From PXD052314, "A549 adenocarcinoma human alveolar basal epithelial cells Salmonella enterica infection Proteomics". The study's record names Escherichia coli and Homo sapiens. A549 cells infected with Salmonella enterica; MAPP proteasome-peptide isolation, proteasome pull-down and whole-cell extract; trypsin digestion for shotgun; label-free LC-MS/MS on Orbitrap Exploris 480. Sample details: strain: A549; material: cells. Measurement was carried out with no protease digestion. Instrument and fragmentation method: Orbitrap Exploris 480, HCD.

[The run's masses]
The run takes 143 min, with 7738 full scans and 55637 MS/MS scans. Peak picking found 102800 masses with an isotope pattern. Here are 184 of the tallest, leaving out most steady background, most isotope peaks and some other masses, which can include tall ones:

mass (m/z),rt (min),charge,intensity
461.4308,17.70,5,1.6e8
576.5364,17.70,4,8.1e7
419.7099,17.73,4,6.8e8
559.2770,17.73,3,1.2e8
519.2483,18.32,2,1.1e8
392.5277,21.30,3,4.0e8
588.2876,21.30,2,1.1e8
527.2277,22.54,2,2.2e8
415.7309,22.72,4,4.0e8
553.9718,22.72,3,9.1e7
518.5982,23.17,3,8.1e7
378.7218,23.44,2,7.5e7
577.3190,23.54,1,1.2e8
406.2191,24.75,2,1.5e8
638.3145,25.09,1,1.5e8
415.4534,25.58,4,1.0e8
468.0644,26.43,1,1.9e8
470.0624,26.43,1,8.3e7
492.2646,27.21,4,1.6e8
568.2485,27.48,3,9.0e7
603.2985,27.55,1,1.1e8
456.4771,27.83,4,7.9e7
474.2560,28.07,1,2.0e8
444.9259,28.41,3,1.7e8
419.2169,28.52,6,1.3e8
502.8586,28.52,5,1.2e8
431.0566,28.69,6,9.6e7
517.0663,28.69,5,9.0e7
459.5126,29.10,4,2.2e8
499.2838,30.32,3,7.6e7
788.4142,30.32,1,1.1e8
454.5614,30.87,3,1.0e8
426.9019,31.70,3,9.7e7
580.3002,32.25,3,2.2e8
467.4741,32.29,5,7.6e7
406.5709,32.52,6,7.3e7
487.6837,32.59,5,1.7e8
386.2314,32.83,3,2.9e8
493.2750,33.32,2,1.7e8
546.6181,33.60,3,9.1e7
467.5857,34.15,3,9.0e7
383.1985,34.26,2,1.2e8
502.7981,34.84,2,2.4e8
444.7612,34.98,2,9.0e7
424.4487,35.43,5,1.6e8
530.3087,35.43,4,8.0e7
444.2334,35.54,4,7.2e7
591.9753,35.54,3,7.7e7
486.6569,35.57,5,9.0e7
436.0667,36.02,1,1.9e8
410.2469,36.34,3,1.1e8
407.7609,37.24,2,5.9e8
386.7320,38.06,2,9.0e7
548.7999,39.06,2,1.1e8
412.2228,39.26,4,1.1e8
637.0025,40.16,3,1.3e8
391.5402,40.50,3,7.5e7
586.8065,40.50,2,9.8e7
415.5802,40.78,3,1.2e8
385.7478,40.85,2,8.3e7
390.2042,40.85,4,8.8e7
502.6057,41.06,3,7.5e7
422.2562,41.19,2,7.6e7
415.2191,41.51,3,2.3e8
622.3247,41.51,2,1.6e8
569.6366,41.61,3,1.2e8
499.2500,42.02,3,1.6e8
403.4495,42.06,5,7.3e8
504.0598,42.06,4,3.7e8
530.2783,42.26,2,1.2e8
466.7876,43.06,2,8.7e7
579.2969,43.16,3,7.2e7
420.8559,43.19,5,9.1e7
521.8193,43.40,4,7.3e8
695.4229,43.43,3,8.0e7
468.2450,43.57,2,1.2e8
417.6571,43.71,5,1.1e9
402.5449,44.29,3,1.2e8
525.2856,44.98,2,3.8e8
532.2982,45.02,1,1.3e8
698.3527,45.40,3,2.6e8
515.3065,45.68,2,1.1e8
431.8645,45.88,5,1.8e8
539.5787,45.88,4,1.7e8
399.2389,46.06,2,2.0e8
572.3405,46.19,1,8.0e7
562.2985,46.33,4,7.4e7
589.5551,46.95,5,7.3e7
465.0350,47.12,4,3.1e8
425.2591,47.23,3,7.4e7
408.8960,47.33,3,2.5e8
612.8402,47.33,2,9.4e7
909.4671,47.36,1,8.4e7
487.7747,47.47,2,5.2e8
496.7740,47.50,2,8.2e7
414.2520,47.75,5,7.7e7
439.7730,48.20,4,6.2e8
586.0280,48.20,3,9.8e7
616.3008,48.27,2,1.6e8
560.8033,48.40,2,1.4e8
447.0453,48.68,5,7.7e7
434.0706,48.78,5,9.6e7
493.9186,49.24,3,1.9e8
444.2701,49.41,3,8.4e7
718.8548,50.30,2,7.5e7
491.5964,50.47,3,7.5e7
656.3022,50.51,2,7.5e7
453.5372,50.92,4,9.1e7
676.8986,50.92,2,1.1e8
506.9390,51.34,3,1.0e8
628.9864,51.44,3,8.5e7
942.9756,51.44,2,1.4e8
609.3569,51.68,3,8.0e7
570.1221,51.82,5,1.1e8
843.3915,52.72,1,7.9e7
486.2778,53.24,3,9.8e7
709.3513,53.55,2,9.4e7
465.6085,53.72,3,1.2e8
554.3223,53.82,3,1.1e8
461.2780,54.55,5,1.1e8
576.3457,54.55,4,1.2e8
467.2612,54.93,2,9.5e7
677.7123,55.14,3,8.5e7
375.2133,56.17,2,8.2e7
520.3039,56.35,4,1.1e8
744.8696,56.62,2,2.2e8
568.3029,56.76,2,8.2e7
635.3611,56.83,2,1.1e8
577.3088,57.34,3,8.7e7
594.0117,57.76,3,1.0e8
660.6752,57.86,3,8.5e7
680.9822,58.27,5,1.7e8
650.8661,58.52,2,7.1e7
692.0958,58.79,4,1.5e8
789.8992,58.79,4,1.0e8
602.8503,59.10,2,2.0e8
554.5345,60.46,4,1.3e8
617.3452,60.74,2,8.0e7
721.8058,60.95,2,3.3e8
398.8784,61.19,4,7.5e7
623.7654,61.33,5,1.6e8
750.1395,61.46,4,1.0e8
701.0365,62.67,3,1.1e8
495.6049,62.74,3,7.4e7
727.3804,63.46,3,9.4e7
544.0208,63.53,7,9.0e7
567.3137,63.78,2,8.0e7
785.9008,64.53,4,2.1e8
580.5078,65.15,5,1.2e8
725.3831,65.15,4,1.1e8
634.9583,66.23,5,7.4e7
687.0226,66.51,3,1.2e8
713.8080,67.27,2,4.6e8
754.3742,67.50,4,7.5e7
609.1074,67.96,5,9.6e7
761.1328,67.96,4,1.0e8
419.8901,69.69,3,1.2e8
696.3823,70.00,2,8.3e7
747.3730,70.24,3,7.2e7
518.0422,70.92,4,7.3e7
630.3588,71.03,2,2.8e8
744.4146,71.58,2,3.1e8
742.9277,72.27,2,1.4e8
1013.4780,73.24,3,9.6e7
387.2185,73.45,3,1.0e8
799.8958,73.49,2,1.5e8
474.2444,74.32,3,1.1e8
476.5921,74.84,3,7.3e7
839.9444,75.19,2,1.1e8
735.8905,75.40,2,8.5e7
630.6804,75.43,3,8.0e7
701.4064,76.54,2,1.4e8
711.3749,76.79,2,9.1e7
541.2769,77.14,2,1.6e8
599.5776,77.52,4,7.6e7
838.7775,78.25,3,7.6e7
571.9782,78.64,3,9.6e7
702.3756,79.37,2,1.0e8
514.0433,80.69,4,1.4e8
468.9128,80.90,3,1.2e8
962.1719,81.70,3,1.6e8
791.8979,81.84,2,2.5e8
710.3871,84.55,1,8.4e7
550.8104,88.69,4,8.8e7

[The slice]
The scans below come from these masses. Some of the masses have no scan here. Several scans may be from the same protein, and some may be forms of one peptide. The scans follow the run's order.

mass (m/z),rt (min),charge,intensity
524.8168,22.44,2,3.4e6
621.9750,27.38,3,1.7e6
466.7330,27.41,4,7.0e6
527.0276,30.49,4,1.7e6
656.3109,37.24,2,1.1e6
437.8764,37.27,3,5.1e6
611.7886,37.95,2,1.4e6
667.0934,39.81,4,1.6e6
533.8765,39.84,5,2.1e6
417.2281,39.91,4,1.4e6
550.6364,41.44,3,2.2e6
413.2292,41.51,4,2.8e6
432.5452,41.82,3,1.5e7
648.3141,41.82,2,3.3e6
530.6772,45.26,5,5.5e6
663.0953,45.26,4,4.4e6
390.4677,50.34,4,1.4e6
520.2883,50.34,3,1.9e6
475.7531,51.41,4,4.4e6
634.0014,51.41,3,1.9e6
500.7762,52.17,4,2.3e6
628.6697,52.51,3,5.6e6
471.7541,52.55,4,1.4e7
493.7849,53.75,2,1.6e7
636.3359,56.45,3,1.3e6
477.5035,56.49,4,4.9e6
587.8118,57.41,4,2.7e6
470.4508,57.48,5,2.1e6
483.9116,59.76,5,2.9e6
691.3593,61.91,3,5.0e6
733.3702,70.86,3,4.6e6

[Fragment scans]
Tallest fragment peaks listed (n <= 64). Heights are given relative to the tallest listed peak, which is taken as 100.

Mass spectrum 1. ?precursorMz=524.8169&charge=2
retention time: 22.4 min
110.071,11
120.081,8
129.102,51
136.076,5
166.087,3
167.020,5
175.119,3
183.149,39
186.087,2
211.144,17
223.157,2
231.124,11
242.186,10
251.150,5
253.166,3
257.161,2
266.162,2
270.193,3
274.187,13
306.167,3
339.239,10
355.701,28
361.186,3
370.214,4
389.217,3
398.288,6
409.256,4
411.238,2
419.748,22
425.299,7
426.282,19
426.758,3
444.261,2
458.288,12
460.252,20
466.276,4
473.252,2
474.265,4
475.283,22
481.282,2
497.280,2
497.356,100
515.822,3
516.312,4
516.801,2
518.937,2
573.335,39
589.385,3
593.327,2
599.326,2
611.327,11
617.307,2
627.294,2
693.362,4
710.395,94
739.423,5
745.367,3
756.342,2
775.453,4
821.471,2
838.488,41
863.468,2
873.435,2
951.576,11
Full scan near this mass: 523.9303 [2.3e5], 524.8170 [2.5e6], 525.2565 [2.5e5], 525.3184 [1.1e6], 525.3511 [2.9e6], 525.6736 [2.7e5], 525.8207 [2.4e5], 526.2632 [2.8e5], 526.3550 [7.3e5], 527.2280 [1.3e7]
Peak identities: 274.19 [y2] | 389.22 [y3] | 460.25 [y4] | 573.34 [y5] | 710.40 [y6] | 355.70 [y6^2] | 838.49 [y7] | 419.75 [y7^2] | 951.58 [y8] | 211.14 [b2] | 339.24 [b3] | 589.39 [b5] | 775.45 [b7] | 466.28 [b8^2] | 257.16 [y2-NH3] | 693.36 [y6-NH3] | 821.47 [y7-NH3] | 411.24 [y7-NH3^2] | 458.29 [b4-H2O] | 183.15 [a2] | 223.16 [internal-HL-CO] | 242.19 [internal-LK] | 251.15 [internal-HL] | 266.16 [internal-KH] | 110.07 [immonium H]
Possible identities:
1. PLKHLADRV (99%)
Protein: Proteasome subunit alpha type-3 (PSMA3, P25788)

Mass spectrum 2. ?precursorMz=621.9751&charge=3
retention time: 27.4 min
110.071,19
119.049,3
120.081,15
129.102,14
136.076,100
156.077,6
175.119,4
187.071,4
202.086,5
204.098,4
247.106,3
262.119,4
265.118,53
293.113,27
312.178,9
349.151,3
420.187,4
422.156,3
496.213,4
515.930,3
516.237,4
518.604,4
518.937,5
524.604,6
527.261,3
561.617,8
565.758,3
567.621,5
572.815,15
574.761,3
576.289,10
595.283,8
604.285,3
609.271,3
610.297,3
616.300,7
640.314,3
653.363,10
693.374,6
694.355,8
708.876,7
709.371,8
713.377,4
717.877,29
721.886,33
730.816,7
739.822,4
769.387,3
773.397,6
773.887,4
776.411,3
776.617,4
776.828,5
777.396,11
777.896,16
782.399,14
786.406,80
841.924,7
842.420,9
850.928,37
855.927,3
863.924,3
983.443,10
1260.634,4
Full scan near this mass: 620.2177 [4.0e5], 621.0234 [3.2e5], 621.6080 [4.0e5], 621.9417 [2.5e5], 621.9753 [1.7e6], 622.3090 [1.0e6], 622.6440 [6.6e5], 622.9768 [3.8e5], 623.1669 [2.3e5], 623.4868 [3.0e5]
Peak identities: 156.08 [y1] | 312.18 [y2] | 640.31 [y5] | 693.37 [y11^2] | 721.89 [y12^2] | 786.41 [y13^2] | 524.60 [y13^3] | 850.93 [y14^2] | 567.62 [y14^3] | 293.11 [b2] | 422.16 [b3] | 713.38 [y12-NH3^2] | 777.40 [y13-H2O^2] | 777.90 [y13-NH3^2] | 841.92 [y14-H2O^2] | 842.42 [y14-NH3^2] | 604.29 [b10-NH3^2] | 265.12 [a2] | 616.30 [p-NH3^3] | 187.07 [internal-EG] | 262.12 [internal-FN] | 110.07 [immonium H] | 120.08 [immonium F] | 136.08 [immonium Y]
Possible identities:
1. YEEGSNKRLFNVDRH (99%)
Protein: Proteasome subunit alpha type-3 (PSMA3, P25788)

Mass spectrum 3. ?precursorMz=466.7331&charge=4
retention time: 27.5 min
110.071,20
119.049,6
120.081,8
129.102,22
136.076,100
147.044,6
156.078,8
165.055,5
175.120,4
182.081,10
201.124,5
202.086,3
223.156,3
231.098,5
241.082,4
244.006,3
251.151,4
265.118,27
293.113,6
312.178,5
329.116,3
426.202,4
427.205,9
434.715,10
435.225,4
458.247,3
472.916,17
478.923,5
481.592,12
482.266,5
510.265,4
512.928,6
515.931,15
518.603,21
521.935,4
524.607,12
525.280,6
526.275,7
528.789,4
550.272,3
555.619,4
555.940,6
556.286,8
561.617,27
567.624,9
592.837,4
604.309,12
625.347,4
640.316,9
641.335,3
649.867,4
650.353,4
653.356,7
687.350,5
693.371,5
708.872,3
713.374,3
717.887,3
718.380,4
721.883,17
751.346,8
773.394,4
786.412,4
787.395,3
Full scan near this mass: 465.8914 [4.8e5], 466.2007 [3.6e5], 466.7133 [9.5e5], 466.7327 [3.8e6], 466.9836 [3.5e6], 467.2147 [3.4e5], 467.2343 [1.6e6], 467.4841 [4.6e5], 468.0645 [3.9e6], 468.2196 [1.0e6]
The same neutral mass as scan 2, in a different charge state and at about the same time. The peaks in common include that scan's y1, y2, y5, y11^2, y12^2, y13^2, y13^3 and y14^3.
Peak identities: 156.08 [y1] | 312.18 [y2] | 427.21 [y3] | 526.28 [y4] | 640.32 [y5] | 787.40 [y6] | 528.79 [y8^2] | 592.84 [y9^2] | 649.87 [y10^2] | 693.37 [y11^2] | 721.88 [y12^2] | 481.59 [y12^3] | 786.41 [y13^2] | 524.61 [y13^3] | 567.62 [y14^3] | 293.11 [b2] | 641.34 [y10-NH3^2] | 713.37 [y12-NH3^2] | 265.12 [a2] | 110.07 [immonium H] | 120.08 [immonium F] | 136.08 [immonium Y]
Possible identities:
1. YEEGSNKRLFNVDRH (99%)
Protein: Proteasome subunit alpha type-3 (PSMA3, P25788)

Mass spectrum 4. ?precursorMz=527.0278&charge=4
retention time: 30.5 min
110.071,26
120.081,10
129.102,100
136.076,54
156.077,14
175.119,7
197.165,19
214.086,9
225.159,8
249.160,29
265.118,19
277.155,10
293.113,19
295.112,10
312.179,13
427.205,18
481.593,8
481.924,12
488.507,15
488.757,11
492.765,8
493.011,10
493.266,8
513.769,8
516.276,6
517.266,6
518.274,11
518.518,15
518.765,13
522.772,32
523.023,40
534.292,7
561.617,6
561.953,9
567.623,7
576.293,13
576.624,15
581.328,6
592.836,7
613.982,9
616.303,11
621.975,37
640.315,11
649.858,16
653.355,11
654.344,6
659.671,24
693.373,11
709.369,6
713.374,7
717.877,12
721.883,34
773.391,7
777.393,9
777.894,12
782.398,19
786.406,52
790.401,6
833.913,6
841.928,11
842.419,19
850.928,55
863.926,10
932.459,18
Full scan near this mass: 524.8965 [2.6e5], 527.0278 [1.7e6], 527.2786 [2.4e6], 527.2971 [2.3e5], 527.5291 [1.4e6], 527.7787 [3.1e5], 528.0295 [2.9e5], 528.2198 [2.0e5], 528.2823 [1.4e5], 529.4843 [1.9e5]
Relative to scan 2, this peptide measures about 241.18 Da heavier. Shared peaks include that scan's y1, y2, y5, y11^2, y12^2, y13^2, y14^2 and y14^3. Moved by the same mass: scan 2's b2 to 534.29 (b4 here).
Peak identities: 156.08 [y1] | 312.18 [y2] | 427.21 [y3] | 640.32 [y5] | 592.84 [y9^2] | 649.86 [y10^2] | 693.37 [y11^2] | 721.88 [y12^2] | 481.59 [y12^3] | 786.41 [y13^2] | 850.93 [y14^2] | 567.62 [y14^3] | 932.46 [y15^2] | 621.98 [y15^3] | 659.67 [y16^3] | 534.29 [b4] | 713.37 [y12-NH3^2] | 777.39 [y13-H2O^2] | 777.89 [y13-NH3^2] | 841.93 [y14-H2O^2] | 842.42 [y14-NH3^2] | 225.16 [b2-NH3] | 516.28 [b4-H2O] | 517.27 [b4-NH3] | 522.77 [p-NH3^4] | 249.16 [internal-LY-CO] | 265.12 [internal-YE-CO] | 277.16 [internal-LY] | 293.11 [internal-YE] | 110.07 [immonium H] | 120.08 [immonium F] | 136.08 [immonium Y] | 481.92 [y12^3 M+1] | 523.02 [p-NH3^4 M+1]
Possible identities:
1. KLYEEGSNKRLFNVDRH (99%)
Protein: Proteasome subunit alpha type-3 (PSMA3, P25788)

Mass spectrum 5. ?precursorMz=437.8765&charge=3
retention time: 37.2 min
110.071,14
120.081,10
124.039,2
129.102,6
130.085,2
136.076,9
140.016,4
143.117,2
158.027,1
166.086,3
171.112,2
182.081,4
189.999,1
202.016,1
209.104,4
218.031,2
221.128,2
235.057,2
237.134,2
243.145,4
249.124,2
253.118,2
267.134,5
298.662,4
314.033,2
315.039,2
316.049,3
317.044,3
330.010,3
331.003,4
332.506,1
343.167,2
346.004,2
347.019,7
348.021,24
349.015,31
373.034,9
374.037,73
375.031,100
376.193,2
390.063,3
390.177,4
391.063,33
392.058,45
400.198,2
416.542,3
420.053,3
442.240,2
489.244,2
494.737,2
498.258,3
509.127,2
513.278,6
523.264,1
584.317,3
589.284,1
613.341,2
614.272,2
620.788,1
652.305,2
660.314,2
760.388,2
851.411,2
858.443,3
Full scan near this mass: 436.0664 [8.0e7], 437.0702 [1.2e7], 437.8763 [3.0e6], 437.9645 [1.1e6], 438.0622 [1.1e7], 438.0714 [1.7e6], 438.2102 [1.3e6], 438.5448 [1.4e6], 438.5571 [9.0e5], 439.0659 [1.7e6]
Peak identities: 182.08 [y1] | 253.12 [y2] | 390.18 [y3] | 489.24 [y4] | 652.31 [y5] | 620.79 [y10^2] | 343.17 [b3] | 442.24 [b4] | 513.28 [b5] | 660.31 [b6] | 858.44 [b8-CH4SO] | 416.54 [p-CH4SO^3] | 110.07 [immonium H] | 136.08 [immonium Y]
Possible identities:
1. ADRVAM[Oxidation]YVHAY (90%)
Protein: Proteasome subunit alpha type-3 (PSMA3, P25788)

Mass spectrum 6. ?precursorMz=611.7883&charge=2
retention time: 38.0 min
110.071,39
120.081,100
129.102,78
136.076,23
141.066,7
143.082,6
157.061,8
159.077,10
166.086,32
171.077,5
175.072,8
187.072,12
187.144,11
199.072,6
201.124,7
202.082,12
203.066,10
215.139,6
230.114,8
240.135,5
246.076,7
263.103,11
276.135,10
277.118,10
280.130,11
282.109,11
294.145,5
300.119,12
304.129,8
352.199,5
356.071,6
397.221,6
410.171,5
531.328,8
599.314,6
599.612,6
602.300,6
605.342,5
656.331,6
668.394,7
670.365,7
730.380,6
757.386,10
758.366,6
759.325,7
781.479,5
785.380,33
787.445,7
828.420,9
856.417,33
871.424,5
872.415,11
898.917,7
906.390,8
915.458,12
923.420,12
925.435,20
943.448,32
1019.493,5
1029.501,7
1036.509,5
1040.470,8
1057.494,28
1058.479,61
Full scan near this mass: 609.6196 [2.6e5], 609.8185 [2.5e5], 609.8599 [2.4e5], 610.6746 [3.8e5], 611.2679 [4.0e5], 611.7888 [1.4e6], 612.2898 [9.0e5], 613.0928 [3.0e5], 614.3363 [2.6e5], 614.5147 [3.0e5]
Peak identities: 166.09 [y1] | 280.13 [y2] | 923.42 [y8] | 1036.51 [y9] | 187.07 [b2] | 656.33 [b6] | 785.38 [b7] | 856.42 [b8] | 943.45 [b9] | 1057.49 [b10] | 263.10 [y2-NH3] | 906.39 [y8-NH3] | 925.44 [b9-H2O] | 1040.47 [b10-NH3] | 159.08 [a2] | 757.39 [a7] | 828.42 [a8] | 915.46 [a9] | 1029.50 [a10] | 202.08 [internal-SN] | 120.08 [immonium F]
Possible identities:
1. ADIAREEASNF (99%)
Protein: Proteasome subunit alpha type-3 (PSMA3, P25788)

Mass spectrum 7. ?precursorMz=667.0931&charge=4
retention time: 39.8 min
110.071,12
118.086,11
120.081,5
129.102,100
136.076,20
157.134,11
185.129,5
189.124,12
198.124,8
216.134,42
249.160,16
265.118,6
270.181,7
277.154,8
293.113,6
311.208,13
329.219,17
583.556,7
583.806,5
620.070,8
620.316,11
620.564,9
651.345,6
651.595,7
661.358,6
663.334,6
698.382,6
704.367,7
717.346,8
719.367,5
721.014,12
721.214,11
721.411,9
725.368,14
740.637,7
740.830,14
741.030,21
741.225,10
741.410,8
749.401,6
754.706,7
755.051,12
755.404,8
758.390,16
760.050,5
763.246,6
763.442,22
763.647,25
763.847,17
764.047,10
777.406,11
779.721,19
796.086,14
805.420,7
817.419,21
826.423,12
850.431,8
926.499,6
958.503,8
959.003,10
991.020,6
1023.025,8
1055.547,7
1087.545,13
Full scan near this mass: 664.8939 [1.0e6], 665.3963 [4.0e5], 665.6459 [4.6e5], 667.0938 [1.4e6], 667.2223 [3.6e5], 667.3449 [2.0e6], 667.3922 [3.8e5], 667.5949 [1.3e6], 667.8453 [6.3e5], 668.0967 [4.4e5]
Peak identities: 118.09 [y1] | 189.12 [y2] | 958.50 [y17^2] | 1023.03 [y18^2] | 779.72 [y20^3] | 817.42 [y21^3] | 216.13 [b2] | 329.22 [b3] | 1087.55 [b18^2] | 725.37 [b18^3] | 758.39 [b19^3] | 777.41 [b20^3] | 826.42 [b21^3] | 721.41 [y7-CH4SO] | 926.50 [y17-CH4SO^2] | 991.02 [y18-CH4SO^2] | 198.12 [b2-H2O] | 311.21 [b3-H2O] | 110.07 [immonium H] | 120.08 [immonium F] | 136.08 [immonium Y] | 959.00 [y17^2 M+1]
Possible identities:
1. SKLYEEGSNKRLFNVDRHVGM[Oxidation]AV (90%)
Protein: Proteasome subunit alpha type-3 (PSMA3, P25788)

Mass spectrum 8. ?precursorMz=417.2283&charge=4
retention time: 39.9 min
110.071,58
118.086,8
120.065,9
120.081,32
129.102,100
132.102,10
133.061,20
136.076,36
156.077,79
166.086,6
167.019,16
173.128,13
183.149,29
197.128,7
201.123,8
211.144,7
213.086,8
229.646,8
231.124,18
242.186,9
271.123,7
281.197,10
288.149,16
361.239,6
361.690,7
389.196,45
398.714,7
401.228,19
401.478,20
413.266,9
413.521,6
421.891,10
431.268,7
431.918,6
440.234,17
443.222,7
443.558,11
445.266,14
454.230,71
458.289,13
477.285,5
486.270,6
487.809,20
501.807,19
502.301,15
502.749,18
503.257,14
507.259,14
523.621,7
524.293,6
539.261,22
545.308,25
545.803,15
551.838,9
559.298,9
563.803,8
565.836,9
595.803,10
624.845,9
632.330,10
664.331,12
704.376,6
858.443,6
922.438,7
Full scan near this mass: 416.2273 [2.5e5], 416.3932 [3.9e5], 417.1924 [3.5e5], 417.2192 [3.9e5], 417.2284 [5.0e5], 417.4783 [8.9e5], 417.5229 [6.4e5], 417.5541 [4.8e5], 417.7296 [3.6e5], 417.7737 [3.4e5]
Peak identities: 156.08 [y1] | 539.26 [y9^2] | 595.80 [y10^2] | 664.33 [y11^2] | 443.22 [y11^3] | 523.62 [y13^3] | 211.14 [b2] | 624.85 [b11^2] | 507.26 [y9-CH4SO^2] | 563.80 [y10-CH4SO^2] | 632.33 [y11-CH4SO^2] | 458.29 [b4-H2O] | 229.65 [b4-H2O^2] | 183.15 [a2] | 401.23 [p-CH4SO^4] | 110.07 [immonium H] | 136.08 [immonium Y] | 401.48 [p-CH4SO^4 M+1] | 443.56 [y11^3 M+1]
Possible identities:
1. PLKHLADRVAM[Oxidation]YVH (99%)
Protein: Proteasome subunit alpha type-3 (PSMA3, P25788)

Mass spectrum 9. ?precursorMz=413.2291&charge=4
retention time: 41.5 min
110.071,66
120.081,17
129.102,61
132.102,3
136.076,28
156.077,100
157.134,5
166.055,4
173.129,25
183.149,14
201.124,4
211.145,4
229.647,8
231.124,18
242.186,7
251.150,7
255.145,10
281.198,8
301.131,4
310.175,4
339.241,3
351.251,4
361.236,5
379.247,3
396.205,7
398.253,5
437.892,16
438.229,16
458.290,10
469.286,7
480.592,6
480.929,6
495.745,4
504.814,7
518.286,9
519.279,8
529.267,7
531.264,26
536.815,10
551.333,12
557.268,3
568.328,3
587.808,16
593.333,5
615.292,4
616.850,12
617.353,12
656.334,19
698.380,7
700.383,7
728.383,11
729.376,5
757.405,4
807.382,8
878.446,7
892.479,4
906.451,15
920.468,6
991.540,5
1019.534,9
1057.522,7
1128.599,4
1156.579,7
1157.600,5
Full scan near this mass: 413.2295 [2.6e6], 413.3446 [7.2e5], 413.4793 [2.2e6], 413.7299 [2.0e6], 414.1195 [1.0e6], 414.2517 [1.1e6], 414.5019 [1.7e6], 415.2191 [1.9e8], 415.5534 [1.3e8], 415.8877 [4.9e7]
Against scan 8, the neutral mass is about 16.00 Da lighter. Shared peaks include scan 8's b2 and y1. Moved by the same mass, divided by the ion's charge: scan 8's b11^2 to 616.85, y9^2 to 531.26, y10^2 to 587.81, y11^2 to 656.33, y11^3 to 437.89.
Peak identities: 156.08 [y1] | 255.15 [y2] | 438.23 [y7^2] | 495.75 [y8^2] | 531.26 [y9^2] | 587.81 [y10^2] | 656.33 [y11^2] | 437.89 [y11^3] | 480.59 [y12^3] | 518.29 [y13^3] | 211.15 [b2] | 339.24 [b3] | 551.33 [b10^2] | 616.85 [b11^2] | 698.38 [b12^2] | 458.29 [b4-H2O] | 229.65 [b4-H2O^2] | 183.15 [a2] | 242.19 [internal-LK] | 251.15 [internal-HL] | 379.25 [internal-LKH] | 110.07 [immonium H] | 136.08 [immonium Y] | 480.93 [y12^3 M+1] | 617.35 [b11^2 M+1]
Possible identities:
1. PLKHLADRVAMYVH (99%)
Protein: Proteasome subunit alpha type-3 (PSMA3, P25788)

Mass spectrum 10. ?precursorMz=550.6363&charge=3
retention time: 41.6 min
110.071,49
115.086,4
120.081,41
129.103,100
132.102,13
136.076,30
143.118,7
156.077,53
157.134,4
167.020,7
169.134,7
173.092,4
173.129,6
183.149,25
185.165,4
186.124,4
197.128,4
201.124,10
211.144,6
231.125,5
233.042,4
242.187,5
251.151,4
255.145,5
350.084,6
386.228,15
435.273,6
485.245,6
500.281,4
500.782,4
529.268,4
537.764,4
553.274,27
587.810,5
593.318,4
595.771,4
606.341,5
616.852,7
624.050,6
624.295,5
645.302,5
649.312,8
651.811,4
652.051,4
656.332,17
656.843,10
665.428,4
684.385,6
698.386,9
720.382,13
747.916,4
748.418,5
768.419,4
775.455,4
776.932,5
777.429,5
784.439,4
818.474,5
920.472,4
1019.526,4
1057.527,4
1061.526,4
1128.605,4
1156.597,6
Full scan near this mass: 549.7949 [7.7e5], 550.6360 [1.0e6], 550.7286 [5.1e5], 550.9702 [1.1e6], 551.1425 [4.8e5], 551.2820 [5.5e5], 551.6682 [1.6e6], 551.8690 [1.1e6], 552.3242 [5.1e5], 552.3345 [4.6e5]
Same neutral mass as scan 9, at another charge and at about the same time. Recurring here: scan 9's b2, b11^2, b12^2, y1, y2, y10^2 and y11^2.
Peak identities: 156.08 [y1] | 255.15 [y2] | 1061.53 [y9] | 587.81 [y10^2] | 656.33 [y11^2] | 720.38 [y12^2] | 776.93 [y13^2] | 211.14 [b2] | 775.46 [b7] | 616.85 [b11^2] | 698.39 [b12^2] | 747.92 [b13^2] | 1156.60 [y10-H2O] | 768.42 [y13-NH3^2] | 183.15 [a2] | 110.07 [immonium H] | 136.08 [immonium Y] | 748.42 [b13^2 M+1] | 777.43 [y13^2 M+1]
Possible identities:
1. PLKHLADRVAMYVH (99%)
Protein: Proteasome subunit alpha type-3 (PSMA3, P25788)

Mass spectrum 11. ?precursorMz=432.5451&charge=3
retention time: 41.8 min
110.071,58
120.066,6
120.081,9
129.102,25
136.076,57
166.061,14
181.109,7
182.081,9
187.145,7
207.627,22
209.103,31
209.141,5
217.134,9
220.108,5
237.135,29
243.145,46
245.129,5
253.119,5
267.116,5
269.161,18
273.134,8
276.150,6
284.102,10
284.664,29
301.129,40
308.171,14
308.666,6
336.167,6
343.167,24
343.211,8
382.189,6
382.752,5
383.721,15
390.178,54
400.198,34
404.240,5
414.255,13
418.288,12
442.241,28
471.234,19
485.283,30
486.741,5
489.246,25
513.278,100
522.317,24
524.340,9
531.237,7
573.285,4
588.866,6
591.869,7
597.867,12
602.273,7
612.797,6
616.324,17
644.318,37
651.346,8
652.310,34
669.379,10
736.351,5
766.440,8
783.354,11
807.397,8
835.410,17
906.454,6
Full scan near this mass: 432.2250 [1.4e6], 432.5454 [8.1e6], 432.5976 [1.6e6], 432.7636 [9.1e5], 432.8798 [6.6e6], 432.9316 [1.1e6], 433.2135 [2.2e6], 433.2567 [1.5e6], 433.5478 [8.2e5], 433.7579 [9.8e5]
Against scan 5, the neutral mass is about 15.99 Da lighter. Recurring here: that scan's b4, b5, y1, y2, y3, y4 and y5. Shifted by that mass, divided by the ion's charge: scan 5's b6 to 644.32, y10^2 to 612.80.
Peak identities: 182.08 [y1] | 253.12 [y2] | 390.18 [y3] | 489.25 [y4] | 245.13 [y4^2] | 652.31 [y5] | 783.35 [y6] | 612.80 [y10^2] | 442.24 [b4] | 513.28 [b5] | 644.32 [b6] | 906.45 [b8] | 471.23 [y4-H2O] | 485.28 [a5] | 616.32 [a6] | 181.11 [internal-HA-CO] | 209.10 [internal-HA] | 209.14 [internal-VH-CO] | 237.14 [internal-VH] | 308.17 [internal-VHA] | 400.20 [internal-YVH] | 531.24 [internal-MYVH] | 110.07 [immonium H] | 136.08 [immonium Y]
Possible identities:
1. ADRVAMYVHAY (99%)
Protein: Proteasome subunit alpha type-3 (PSMA3, P25788)

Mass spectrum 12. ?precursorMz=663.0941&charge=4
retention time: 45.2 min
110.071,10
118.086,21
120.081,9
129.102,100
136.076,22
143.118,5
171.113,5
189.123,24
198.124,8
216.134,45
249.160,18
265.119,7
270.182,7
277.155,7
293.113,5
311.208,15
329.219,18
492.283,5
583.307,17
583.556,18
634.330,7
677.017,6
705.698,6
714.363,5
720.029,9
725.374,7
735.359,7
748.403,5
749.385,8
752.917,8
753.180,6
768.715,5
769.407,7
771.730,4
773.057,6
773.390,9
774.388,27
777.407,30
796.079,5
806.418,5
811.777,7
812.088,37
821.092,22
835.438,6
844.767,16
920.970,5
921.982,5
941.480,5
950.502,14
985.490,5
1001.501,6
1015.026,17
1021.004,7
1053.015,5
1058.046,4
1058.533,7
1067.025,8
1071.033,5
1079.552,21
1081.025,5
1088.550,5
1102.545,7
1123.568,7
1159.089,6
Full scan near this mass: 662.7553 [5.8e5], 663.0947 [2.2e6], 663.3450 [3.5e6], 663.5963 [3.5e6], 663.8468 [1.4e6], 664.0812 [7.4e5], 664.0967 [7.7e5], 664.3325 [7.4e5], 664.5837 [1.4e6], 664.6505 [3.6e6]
Against scan 7, this peptide measures about 16.00 Da lighter. Recurring here: that scan's b2, b3, b18^3, b20^3, y1 and y2. Moved by the same mass, divided by the ion's charge: scan 7's b21^3 to 821.09, y17^2 to 950.50, y18^2 to 1015.03, y20^3 to 774.39, y21^3 to 812.09.
Peak identities: 118.09 [y1] | 189.12 [y2] | 769.41 [y7] | 921.98 [y16^2] | 950.50 [y17^2] | 1015.03 [y18^2] | 677.02 [y18^3] | 1079.55 [y19^2] | 720.03 [y19^3] | 774.39 [y20^3] | 812.09 [y21^3] | 216.13 [b2] | 329.22 [b3] | 492.28 [b4] | 725.37 [b18^3] | 777.41 [b20^3] | 821.09 [b21^3] | 844.77 [b22^3] | 171.11 [y2-H2O] | 748.40 [y13-H2O^2] | 1071.03 [y19-NH3^2] | 198.12 [b2-H2O] | 311.21 [b3-H2O] | 249.16 [internal-LY-CO] | 265.12 [internal-YE-CO] | 277.16 [internal-LY] | 293.11 [internal-YE] | 110.07 [immonium H] | 120.08 [immonium F] | 136.08 [immonium Y]
Possible identities:
1. SKLYEEGSNKRLFNVDRHVGMAV (99%)
Protein: Proteasome subunit alpha type-3 (PSMA3, P25788)

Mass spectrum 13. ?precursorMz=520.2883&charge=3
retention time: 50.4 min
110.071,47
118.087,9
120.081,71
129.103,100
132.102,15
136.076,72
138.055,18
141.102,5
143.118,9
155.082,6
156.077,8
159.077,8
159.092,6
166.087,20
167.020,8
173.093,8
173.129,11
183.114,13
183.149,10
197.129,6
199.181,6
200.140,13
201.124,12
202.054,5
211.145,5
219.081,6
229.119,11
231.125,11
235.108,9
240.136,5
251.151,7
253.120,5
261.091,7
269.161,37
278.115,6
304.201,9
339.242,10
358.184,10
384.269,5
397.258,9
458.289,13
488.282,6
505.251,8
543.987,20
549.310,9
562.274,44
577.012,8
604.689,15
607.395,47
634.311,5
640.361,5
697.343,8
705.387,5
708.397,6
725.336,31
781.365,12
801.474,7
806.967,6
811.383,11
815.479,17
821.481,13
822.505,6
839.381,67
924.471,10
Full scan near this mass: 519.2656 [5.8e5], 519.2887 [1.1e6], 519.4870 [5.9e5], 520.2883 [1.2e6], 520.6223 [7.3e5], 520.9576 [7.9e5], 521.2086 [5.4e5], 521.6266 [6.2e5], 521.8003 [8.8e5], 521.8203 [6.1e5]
Peak identities: 132.10 [y1] | 269.16 [y2] | 397.26 [y3] | 607.40 [y5] | 304.20 [y5^2] | 358.18 [b3] | 505.25 [b4] | 562.27 [b5] | 725.34 [b6] | 839.38 [b7] | 251.15 [y2-H2O] | 697.34 [a6] | 811.38 [a7] | 183.15 [internal-IP-CO] | 211.15 [internal-IP] | 278.12 [internal-YN] | 339.24 [internal-PLK] | 110.07 [immonium H] | 120.08 [immonium F] | 136.08 [immonium Y]
Possible identities:
1. RSNFGYNIPLKHL (99%)
Protein: Proteasome subunit alpha type-3 (PSMA3, P25788)

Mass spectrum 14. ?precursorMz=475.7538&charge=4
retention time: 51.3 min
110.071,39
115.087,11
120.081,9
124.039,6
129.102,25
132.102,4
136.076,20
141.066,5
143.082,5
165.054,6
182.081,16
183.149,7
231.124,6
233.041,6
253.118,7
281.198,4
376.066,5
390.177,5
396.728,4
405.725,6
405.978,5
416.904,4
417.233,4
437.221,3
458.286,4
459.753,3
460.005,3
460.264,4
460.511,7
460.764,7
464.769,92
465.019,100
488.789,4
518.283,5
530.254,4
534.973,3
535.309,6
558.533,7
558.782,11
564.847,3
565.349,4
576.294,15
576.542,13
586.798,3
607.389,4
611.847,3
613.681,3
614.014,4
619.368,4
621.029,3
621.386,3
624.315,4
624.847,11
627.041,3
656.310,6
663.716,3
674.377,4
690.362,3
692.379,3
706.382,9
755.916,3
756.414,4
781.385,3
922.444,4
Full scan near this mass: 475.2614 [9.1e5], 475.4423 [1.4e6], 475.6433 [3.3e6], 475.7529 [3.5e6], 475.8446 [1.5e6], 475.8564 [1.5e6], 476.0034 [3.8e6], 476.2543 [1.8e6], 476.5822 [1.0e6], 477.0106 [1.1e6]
Relative to scan 8, the neutral mass is about 234.10 Da heavier. The peaks in common include that scan's b11^2. Moved by the same mass, divided by the ion's charge: scan 8's y1 to 390.18 (y3 here), y9^2 to 656.31 (y11^2 here), y11^2 to 781.39 (y13^2 here).
Peak identities: 182.08 [y1] | 253.12 [y2] | 390.18 [y3] | 656.31 [y11^2] | 781.39 [y13^2] | 624.85 [b11^2] | 416.90 [b11^3] | 706.38 [b12^2] | 755.92 [b13^2] | 624.32 [y11-CH4SO^2] | 458.29 [b4-H2O] | 183.15 [a2] | 459.75 [p-CH4SO^4] | 110.07 [immonium H] | 136.08 [immonium Y] | 460.01 [p-CH4SO^4 M+1] | 756.41 [b13^2 M+1]
Possible identities:
1. PLKHLADRVAM[Oxidation]YVHAY (90%)
Protein: Proteasome subunit alpha type-3 (PSMA3, P25788)

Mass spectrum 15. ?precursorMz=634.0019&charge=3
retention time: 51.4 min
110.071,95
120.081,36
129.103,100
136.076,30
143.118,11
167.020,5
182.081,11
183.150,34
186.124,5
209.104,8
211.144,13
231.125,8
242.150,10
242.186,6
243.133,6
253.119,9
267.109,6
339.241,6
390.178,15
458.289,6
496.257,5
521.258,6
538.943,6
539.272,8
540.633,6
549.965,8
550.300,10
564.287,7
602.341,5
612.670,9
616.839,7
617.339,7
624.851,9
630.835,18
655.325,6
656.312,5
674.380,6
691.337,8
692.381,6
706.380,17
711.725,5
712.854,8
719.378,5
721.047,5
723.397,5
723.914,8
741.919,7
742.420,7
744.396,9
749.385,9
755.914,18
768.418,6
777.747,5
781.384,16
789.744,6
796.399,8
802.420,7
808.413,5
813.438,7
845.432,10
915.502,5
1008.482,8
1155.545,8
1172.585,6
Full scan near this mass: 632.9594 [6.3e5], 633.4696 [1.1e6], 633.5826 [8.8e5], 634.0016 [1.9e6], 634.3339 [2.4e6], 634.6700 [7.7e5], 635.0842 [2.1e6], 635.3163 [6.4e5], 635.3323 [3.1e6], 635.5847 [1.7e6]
The same neutral mass as scan 14, at another charge and at about the same time. Shared peaks include scan 14's b11^2, b12^2, b13^2, y1, y2, y3, y11^2 and y13^2.
Peak identities: 182.08 [y1] | 253.12 [y2] | 390.18 [y3] | 656.31 [y11^2] | 712.85 [y12^2] | 781.38 [y13^2] | 521.26 [y13^3] | 845.43 [y14^2] | 211.14 [b2] | 339.24 [b3] | 624.85 [b11^2] | 706.38 [b12^2] | 755.91 [b13^2] | 749.39 [y13-CH4SO^2] | 813.44 [y14-CH4SO^2] | 458.29 [b4-H2O] | 183.15 [a2] | 612.67 [p-CH4SO^3] | 110.07 [immonium H] | 136.08 [immonium Y]
Possible identities:
1. PLKHLADRVAM[Oxidation]YVHAY (99%)
Protein: Proteasome subunit alpha type-3 (PSMA3, P25788)

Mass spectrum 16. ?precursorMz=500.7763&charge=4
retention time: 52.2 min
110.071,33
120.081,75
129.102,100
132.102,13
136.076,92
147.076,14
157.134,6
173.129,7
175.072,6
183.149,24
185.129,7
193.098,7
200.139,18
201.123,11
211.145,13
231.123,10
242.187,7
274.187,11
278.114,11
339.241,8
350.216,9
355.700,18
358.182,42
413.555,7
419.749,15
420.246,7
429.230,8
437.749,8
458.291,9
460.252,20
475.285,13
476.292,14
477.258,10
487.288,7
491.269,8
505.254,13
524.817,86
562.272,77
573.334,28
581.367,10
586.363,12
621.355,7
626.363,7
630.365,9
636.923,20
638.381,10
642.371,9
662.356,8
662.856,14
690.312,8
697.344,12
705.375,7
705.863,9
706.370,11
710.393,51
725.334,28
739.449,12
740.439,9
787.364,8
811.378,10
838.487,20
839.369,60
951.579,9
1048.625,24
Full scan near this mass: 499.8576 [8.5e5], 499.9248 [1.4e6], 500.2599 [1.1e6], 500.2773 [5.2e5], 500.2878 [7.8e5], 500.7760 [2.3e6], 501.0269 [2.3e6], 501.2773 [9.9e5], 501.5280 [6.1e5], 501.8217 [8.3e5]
Relative to scan 13, the neutral mass is about 441.23 Da heavier. Shared peaks include that scan's b3, b4, b5, b6 and b7. Shifted by that mass, divided by the ion's charge: that scan's y1 to 573.33 (y5 here), y2 to 710.39 (y6 here), y3 to 838.49 (y7 here), y5 to 1048.63 (y9 here), y5^2 to 524.82 (y9^2 here).
Peak identities: 274.19 [y2] | 460.25 [y4] | 573.33 [y5] | 710.39 [y6] | 355.70 [y6^2] | 838.49 [y7] | 419.75 [y7^2] | 951.58 [y8] | 476.29 [y8^2] | 1048.63 [y9] | 524.82 [y9^2] | 350.22 [y9^3] | 581.37 [y10^2] | 638.38 [y11^2] | 358.18 [b3] | 505.25 [b4] | 562.27 [b5] | 725.33 [b6] | 839.37 [b7] | 705.38 [b12-H2O^2] | 705.86 [b12-NH3^2] | 477.26 [a4] | 697.34 [a6] | 157.13 [internal-LA-CO] | 183.15 [internal-IP-CO] | 185.13 [internal-LA] | 211.15 [internal-IP] | 242.19 [internal-LK] | 278.11 [internal-YN] | 339.24 [internal-PLK] | 110.07 [immonium H] | 120.08 [immonium F] | 136.08 [immonium Y] | 706.37 [b12-NH3^2 M+1]
Possible identities:
1. RSNFGYNIPLKHLADRV (99%)
Protein: Proteasome subunit alpha type-3 (PSMA3, P25788)

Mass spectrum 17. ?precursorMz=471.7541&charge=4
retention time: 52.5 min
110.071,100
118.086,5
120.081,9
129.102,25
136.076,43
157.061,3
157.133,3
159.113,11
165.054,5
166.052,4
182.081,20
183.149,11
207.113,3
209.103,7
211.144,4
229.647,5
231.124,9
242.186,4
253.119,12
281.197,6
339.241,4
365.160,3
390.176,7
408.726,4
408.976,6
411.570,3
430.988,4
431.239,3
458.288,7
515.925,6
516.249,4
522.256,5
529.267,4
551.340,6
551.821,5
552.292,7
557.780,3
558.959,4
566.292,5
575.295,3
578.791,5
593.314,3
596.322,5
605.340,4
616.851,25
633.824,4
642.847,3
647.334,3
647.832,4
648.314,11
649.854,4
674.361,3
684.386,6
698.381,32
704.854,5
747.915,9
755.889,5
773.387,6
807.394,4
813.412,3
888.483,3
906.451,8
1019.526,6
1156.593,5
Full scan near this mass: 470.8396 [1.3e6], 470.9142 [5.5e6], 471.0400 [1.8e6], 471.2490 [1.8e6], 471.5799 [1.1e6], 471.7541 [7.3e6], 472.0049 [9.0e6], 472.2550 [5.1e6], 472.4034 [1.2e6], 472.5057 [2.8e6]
Relative to scan 15, this peptide measures about 16.00 Da lighter. Recurring here: scan 15's b2, b3, y1, y2 and y3. Moved by the same mass, divided by the ion's charge: that scan's b11^2 to 616.85, b12^2 to 698.38, b13^2 to 747.92, y11^2 to 648.31, y12^2 to 704.85.
Peak identities: 182.08 [y1] | 253.12 [y2] | 390.18 [y3] | 648.31 [y11^2] | 704.85 [y12^2] | 773.39 [y13^2] | 515.93 [y13^3] | 596.32 [y15^3] | 211.14 [b2] | 339.24 [b3] | 616.85 [b11^2] | 411.57 [b11^3] | 698.38 [b12^2] | 747.92 [b13^2] | 458.29 [b4-H2O] | 229.65 [b4-H2O^2] | 183.15 [a2] | 209.10 [internal-HA] | 242.19 [internal-LK] | 110.07 [immonium H] | 136.08 [immonium Y]
Possible identities:
1. PLKHLADRVAMYVHAY (99%)
Protein: Proteasome subunit alpha type-3 (PSMA3, P25788)

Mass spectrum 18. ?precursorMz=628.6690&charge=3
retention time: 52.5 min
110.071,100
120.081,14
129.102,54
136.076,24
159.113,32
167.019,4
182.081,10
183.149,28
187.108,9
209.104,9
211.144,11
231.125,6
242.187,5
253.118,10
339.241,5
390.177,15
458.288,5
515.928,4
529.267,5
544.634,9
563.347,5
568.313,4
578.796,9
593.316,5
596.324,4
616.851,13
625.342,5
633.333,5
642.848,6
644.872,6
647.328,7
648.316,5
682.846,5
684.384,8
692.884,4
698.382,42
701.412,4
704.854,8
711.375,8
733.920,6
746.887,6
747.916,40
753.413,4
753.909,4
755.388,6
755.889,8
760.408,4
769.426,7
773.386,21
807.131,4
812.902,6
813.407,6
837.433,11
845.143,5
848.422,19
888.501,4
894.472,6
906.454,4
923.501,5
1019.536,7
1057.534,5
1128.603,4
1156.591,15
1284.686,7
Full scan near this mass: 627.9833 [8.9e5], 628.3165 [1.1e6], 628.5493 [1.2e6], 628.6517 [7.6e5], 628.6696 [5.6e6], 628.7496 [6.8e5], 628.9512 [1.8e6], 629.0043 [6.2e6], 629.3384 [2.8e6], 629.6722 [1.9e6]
The same neutral mass as scan 17, at another charge and at about the same time. The peaks in common include that scan's b13^2, y1, y2, y3, y11^2, y12^2, y13^2 and y13^3.
Peak identities: 182.08 [y1] | 253.12 [y2] | 390.18 [y3] | 648.32 [y11^2] | 704.85 [y12^2] | 773.39 [y13^2] | 515.93 [y13^3] | 837.43 [y14^2] | 211.14 [b2] | 339.24 [b3] | 616.85 [b11^2] | 698.38 [b12^2] | 747.92 [b13^2] | 458.29 [b4-H2O] | 183.15 [a2] | 209.10 [internal-HA] | 242.19 [internal-LK] | 110.07 [immonium H] | 136.08 [immonium Y]
Possible identities:
1. PLKHLADRVAMYVHAY (99%)
Protein: Proteasome subunit alpha type-3 (PSMA3, P25788)

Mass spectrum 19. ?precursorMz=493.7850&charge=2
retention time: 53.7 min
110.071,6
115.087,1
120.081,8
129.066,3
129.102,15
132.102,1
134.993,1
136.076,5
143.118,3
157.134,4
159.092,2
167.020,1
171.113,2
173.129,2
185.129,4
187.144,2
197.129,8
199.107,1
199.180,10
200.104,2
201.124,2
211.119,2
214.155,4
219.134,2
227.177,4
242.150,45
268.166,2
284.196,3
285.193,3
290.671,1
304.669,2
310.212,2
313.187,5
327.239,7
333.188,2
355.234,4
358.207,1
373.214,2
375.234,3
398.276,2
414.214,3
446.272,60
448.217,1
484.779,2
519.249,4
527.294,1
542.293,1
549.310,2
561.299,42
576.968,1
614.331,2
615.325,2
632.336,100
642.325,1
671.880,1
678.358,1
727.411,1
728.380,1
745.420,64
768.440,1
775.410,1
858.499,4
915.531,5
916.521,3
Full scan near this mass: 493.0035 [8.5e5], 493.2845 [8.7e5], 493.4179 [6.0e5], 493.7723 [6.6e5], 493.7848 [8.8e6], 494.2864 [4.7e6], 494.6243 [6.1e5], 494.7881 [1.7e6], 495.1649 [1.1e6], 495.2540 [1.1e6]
Peak identities: 132.10 [y1] | 219.13 [y2] | 375.23 [y3] | 446.27 [y4] | 561.30 [y5] | 632.34 [y6] | 745.42 [y7] | 373.21 [y7^2] | 858.50 [y8] | 915.53 [y9] | 129.07 [b2] | 242.15 [b3] | 355.23 [b4] | 768.44 [b8] | 201.12 [y2-H2O] | 358.21 [y3-NH3] | 614.33 [y6-H2O] | 727.41 [y7-H2O] | 214.16 [a3] | 327.24 [a4] | 484.78 [p-H2O^2] | 143.12 [internal-GL-CO] | 157.13 [internal-LA-CO] | 171.11 [internal-GL] | 185.13 [internal-LA] | 199.18 [internal-LL-CO] | 227.18 [internal-LL] | 284.20 [internal-GLL]
Possible identities:
1. AGLLADARSL (99%)
Protein: Proteasome subunit alpha type-3 (PSMA3, P25788)

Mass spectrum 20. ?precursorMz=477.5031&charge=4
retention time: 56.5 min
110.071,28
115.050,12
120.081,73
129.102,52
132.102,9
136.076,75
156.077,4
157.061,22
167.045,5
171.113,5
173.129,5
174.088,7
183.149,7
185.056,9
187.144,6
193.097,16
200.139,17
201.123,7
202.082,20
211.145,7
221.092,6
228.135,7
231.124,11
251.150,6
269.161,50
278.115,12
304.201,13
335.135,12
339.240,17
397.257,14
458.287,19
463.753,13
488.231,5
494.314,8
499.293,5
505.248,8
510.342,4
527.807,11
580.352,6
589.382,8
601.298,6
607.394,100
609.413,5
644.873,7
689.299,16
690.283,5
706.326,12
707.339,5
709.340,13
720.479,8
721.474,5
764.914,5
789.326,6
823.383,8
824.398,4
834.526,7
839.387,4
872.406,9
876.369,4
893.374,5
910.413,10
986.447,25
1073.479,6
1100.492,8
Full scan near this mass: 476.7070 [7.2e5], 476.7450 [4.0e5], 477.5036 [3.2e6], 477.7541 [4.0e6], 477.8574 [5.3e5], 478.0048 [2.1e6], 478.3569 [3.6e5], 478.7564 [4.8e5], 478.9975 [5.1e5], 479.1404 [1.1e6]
Compared with scan 13, the neutral mass is about 348.14 Da heavier. Recurring here: scan 13's y1, y2, y3, y5 and y5^2. Shifted by that mass: that scan's b3 to 706.33 (b6 here), b5 to 910.41 (b8 here), b6 to 1073.48 (b9 here).
Peak identities: 132.10 [y1] | 269.16 [y2] | 397.26 [y3] | 510.34 [y4] | 607.39 [y5] | 304.20 [y5^2] | 720.48 [y6] | 834.53 [y7] | 499.29 [y8^2] | 527.81 [y9^2] | 202.08 [b2] | 505.25 [b4] | 706.33 [b6] | 910.41 [b8] | 1073.48 [b9] | 251.15 [y2-H2O] | 185.06 [b2-NH3] | 488.23 [b4-NH3] | 689.30 [b6-NH3] | 174.09 [a2] | 183.15 [internal-IP-CO] | 193.10 [internal-GY-CO] | 200.14 [internal-NI-CO] | 211.15 [internal-IP] | 221.09 [internal-GY] | 228.14 [internal-NI] | 278.12 [internal-YN] | 335.14 [internal-GYN] | 339.24 [internal-PLK] | 110.07 [immonium H] | 120.08 [immonium F] | 136.08 [immonium Y]
Possible identities:
1. SNFRSNFGYNIPLKHL (99%)
Protein: Proteasome subunit alpha type-3 (PSMA3, P25788)

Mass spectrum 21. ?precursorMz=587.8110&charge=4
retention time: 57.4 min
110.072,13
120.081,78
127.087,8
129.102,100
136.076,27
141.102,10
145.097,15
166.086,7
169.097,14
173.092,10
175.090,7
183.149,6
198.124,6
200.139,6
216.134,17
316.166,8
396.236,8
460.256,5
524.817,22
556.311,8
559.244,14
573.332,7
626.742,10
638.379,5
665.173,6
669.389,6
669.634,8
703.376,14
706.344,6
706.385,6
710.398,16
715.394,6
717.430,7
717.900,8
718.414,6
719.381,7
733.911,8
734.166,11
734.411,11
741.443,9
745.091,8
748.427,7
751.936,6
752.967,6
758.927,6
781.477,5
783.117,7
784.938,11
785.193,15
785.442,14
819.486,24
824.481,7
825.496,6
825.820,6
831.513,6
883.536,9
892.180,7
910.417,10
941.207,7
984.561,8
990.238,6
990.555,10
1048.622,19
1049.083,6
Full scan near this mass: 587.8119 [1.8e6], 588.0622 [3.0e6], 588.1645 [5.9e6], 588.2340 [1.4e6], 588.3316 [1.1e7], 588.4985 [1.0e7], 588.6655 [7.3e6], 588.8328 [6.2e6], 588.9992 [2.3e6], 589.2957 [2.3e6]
Relative to scan 16, this peptide measures about 348.14 Da heavier. The peaks in common include that scan's y4, y5, y6, y9, y9^2 and y11^2. Shifted by that mass: that scan's b5 to 910.42 (b8 here).
Peak identities: 460.26 [y4] | 573.33 [y5] | 710.40 [y6] | 1048.62 [y9] | 524.82 [y9^2] | 638.38 [y11^2] | 748.43 [y13^2] | 910.42 [b8] | 556.31 [y5-NH3] | 110.07 [immonium H] | 120.08 [immonium F] | 136.08 [immonium Y]
Possible identities:
1. SNFRSNFGYNIPLKHLADRV (90%)
Protein: Proteasome subunit alpha type-3 (PSMA3, P25788)

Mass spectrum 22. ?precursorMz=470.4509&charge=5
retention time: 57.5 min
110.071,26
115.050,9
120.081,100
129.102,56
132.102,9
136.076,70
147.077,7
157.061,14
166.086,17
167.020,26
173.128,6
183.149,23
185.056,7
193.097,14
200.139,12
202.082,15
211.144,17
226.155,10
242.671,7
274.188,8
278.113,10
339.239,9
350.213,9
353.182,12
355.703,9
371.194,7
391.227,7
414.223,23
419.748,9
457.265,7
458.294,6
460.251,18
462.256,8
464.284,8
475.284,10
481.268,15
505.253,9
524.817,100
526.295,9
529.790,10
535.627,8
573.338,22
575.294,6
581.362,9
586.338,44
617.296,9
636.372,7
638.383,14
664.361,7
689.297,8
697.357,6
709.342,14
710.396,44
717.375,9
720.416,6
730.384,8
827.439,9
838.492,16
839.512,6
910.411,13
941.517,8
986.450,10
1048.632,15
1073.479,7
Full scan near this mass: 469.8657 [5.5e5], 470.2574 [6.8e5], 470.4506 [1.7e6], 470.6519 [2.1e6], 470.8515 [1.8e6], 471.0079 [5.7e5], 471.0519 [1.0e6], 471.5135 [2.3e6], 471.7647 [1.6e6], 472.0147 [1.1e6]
Same neutral mass as scan 21, in a different charge state and at about the same time. Recurring here: scan 21's b8, y4, y5, y6, y9, y9^2 and y11^2.
Peak identities: 274.19 [y2] | 460.25 [y4] | 573.34 [y5] | 710.40 [y6] | 355.70 [y6^2] | 838.49 [y7] | 419.75 [y7^2] | 1048.63 [y9] | 524.82 [y9^2] | 350.21 [y9^3] | 581.36 [y10^2] | 638.38 [y11^2] | 202.08 [b2] | 505.25 [b4] | 910.41 [b8] | 1073.48 [b9] | 185.06 [b2-NH3] | 689.30 [b6-NH3] | 183.15 [internal-IP-CO] | 211.14 [internal-IP] | 278.11 [internal-YN] | 339.24 [internal-PLK] | 110.07 [immonium H] | 120.08 [immonium F] | 136.08 [immonium Y]
Possible identities:
1. SNFRSNFGYNIPLKHLADRV (99%)
Protein: Proteasome subunit alpha type-3 (PSMA3, P25788)

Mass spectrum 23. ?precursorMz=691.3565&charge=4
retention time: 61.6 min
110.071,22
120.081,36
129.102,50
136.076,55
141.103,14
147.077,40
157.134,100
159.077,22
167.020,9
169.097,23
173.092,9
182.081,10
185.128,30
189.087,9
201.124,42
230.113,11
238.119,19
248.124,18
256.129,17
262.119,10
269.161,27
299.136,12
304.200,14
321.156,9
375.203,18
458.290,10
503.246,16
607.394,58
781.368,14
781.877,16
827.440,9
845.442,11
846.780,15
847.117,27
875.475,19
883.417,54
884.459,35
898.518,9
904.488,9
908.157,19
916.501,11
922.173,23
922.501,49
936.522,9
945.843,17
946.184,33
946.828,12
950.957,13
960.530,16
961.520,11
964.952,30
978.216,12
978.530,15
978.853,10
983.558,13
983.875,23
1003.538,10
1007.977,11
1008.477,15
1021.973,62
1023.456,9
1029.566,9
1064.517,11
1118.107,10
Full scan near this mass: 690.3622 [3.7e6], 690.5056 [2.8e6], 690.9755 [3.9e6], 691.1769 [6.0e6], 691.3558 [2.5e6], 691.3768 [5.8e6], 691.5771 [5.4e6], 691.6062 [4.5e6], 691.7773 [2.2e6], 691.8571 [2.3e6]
Relative to scan 20, this peptide measures about 855.41 Da heavier. Recurring here: that scan's y2, y5 and y5^2.
Peak identities: 269.16 [y2] | 607.39 [y5] | 304.20 [y5^2] | 781.37 [b14^2] | 883.42 [b16^2] | 964.95 [b17^2] | 1021.97 [b18^2] | 159.08 [a2] | 110.07 [immonium H] | 120.08 [immonium F] | 136.08 [immonium Y] | 781.88 [b14^2 M+1]
Possible identities:
1. ADIAREEASNFRSNFGYNIPLKHL (90%)
Protein: Proteasome subunit alpha type-3 (PSMA3, P25788)

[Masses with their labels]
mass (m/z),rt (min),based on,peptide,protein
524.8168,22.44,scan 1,PLKHLADRV,PSMA3
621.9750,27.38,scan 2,YEEGSNKRLFNVDRH,PSMA3
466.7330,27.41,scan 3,YEEGSNKRLFNVDRH,PSMA3
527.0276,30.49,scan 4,KLYEEGSNKRLFNVDRH,PSMA3
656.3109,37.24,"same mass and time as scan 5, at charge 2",ADRVAM[Oxidation]YVHAY,PSMA3
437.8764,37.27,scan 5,ADRVAM[Oxidation]YVHAY,PSMA3
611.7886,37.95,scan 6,ADIAREEASNF,PSMA3
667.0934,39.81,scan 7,SKLYEEGSNKRLFNVDRHVGM[Oxidation]AV,PSMA3
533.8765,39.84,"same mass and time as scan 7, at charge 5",SKLYEEGSNKRLFNVDRHVGM[Oxidation]AV,PSMA3
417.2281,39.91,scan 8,PLKHLADRVAM[Oxidation]YVH,PSMA3
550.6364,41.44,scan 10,PLKHLADRVAMYVH,PSMA3
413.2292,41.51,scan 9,PLKHLADRVAMYVH,PSMA3
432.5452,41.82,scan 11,ADRVAMYVHAY,PSMA3
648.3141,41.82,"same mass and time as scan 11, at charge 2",ADRVAMYVHAY,PSMA3
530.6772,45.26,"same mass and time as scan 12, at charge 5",SKLYEEGSNKRLFNVDRHVGMAV,PSMA3
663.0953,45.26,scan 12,SKLYEEGSNKRLFNVDRHVGMAV,PSMA3
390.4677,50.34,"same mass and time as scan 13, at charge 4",RSNFGYNIPLKHL,PSMA3
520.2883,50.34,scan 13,RSNFGYNIPLKHL,PSMA3
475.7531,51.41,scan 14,PLKHLADRVAM[Oxidation]YVHAY,PSMA3
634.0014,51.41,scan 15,PLKHLADRVAM[Oxidation]YVHAY,PSMA3
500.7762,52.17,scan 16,RSNFGYNIPLKHLADRV,PSMA3
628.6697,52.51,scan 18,PLKHLADRVAMYVHAY,PSMA3
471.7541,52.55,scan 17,PLKHLADRVAMYVHAY,PSMA3
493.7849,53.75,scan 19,AGLLADARSL,PSMA3
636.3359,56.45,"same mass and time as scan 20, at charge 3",SNFRSNFGYNIPLKHL,PSMA3
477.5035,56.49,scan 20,SNFRSNFGYNIPLKHL,PSMA3
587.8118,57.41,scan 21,SNFRSNFGYNIPLKHLADRV,PSMA3
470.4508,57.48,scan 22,SNFRSNFGYNIPLKHLADRV,PSMA3
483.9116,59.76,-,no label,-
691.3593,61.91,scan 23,ADIAREEASNFRSNFGYNIPLKHL,PSMA3
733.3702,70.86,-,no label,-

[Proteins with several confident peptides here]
- Scans 1, 2, 3, 4, 5, 6, 7, 8, 9, 10, 11, 12, 13, 14, 15, 16, 17, 18, 19, 20, 21, 22 and 23: 14 peptides of Proteasome subunit alpha type-3 (PSMA3, P25788). These scans cover residues 56-123 of its 255 residues.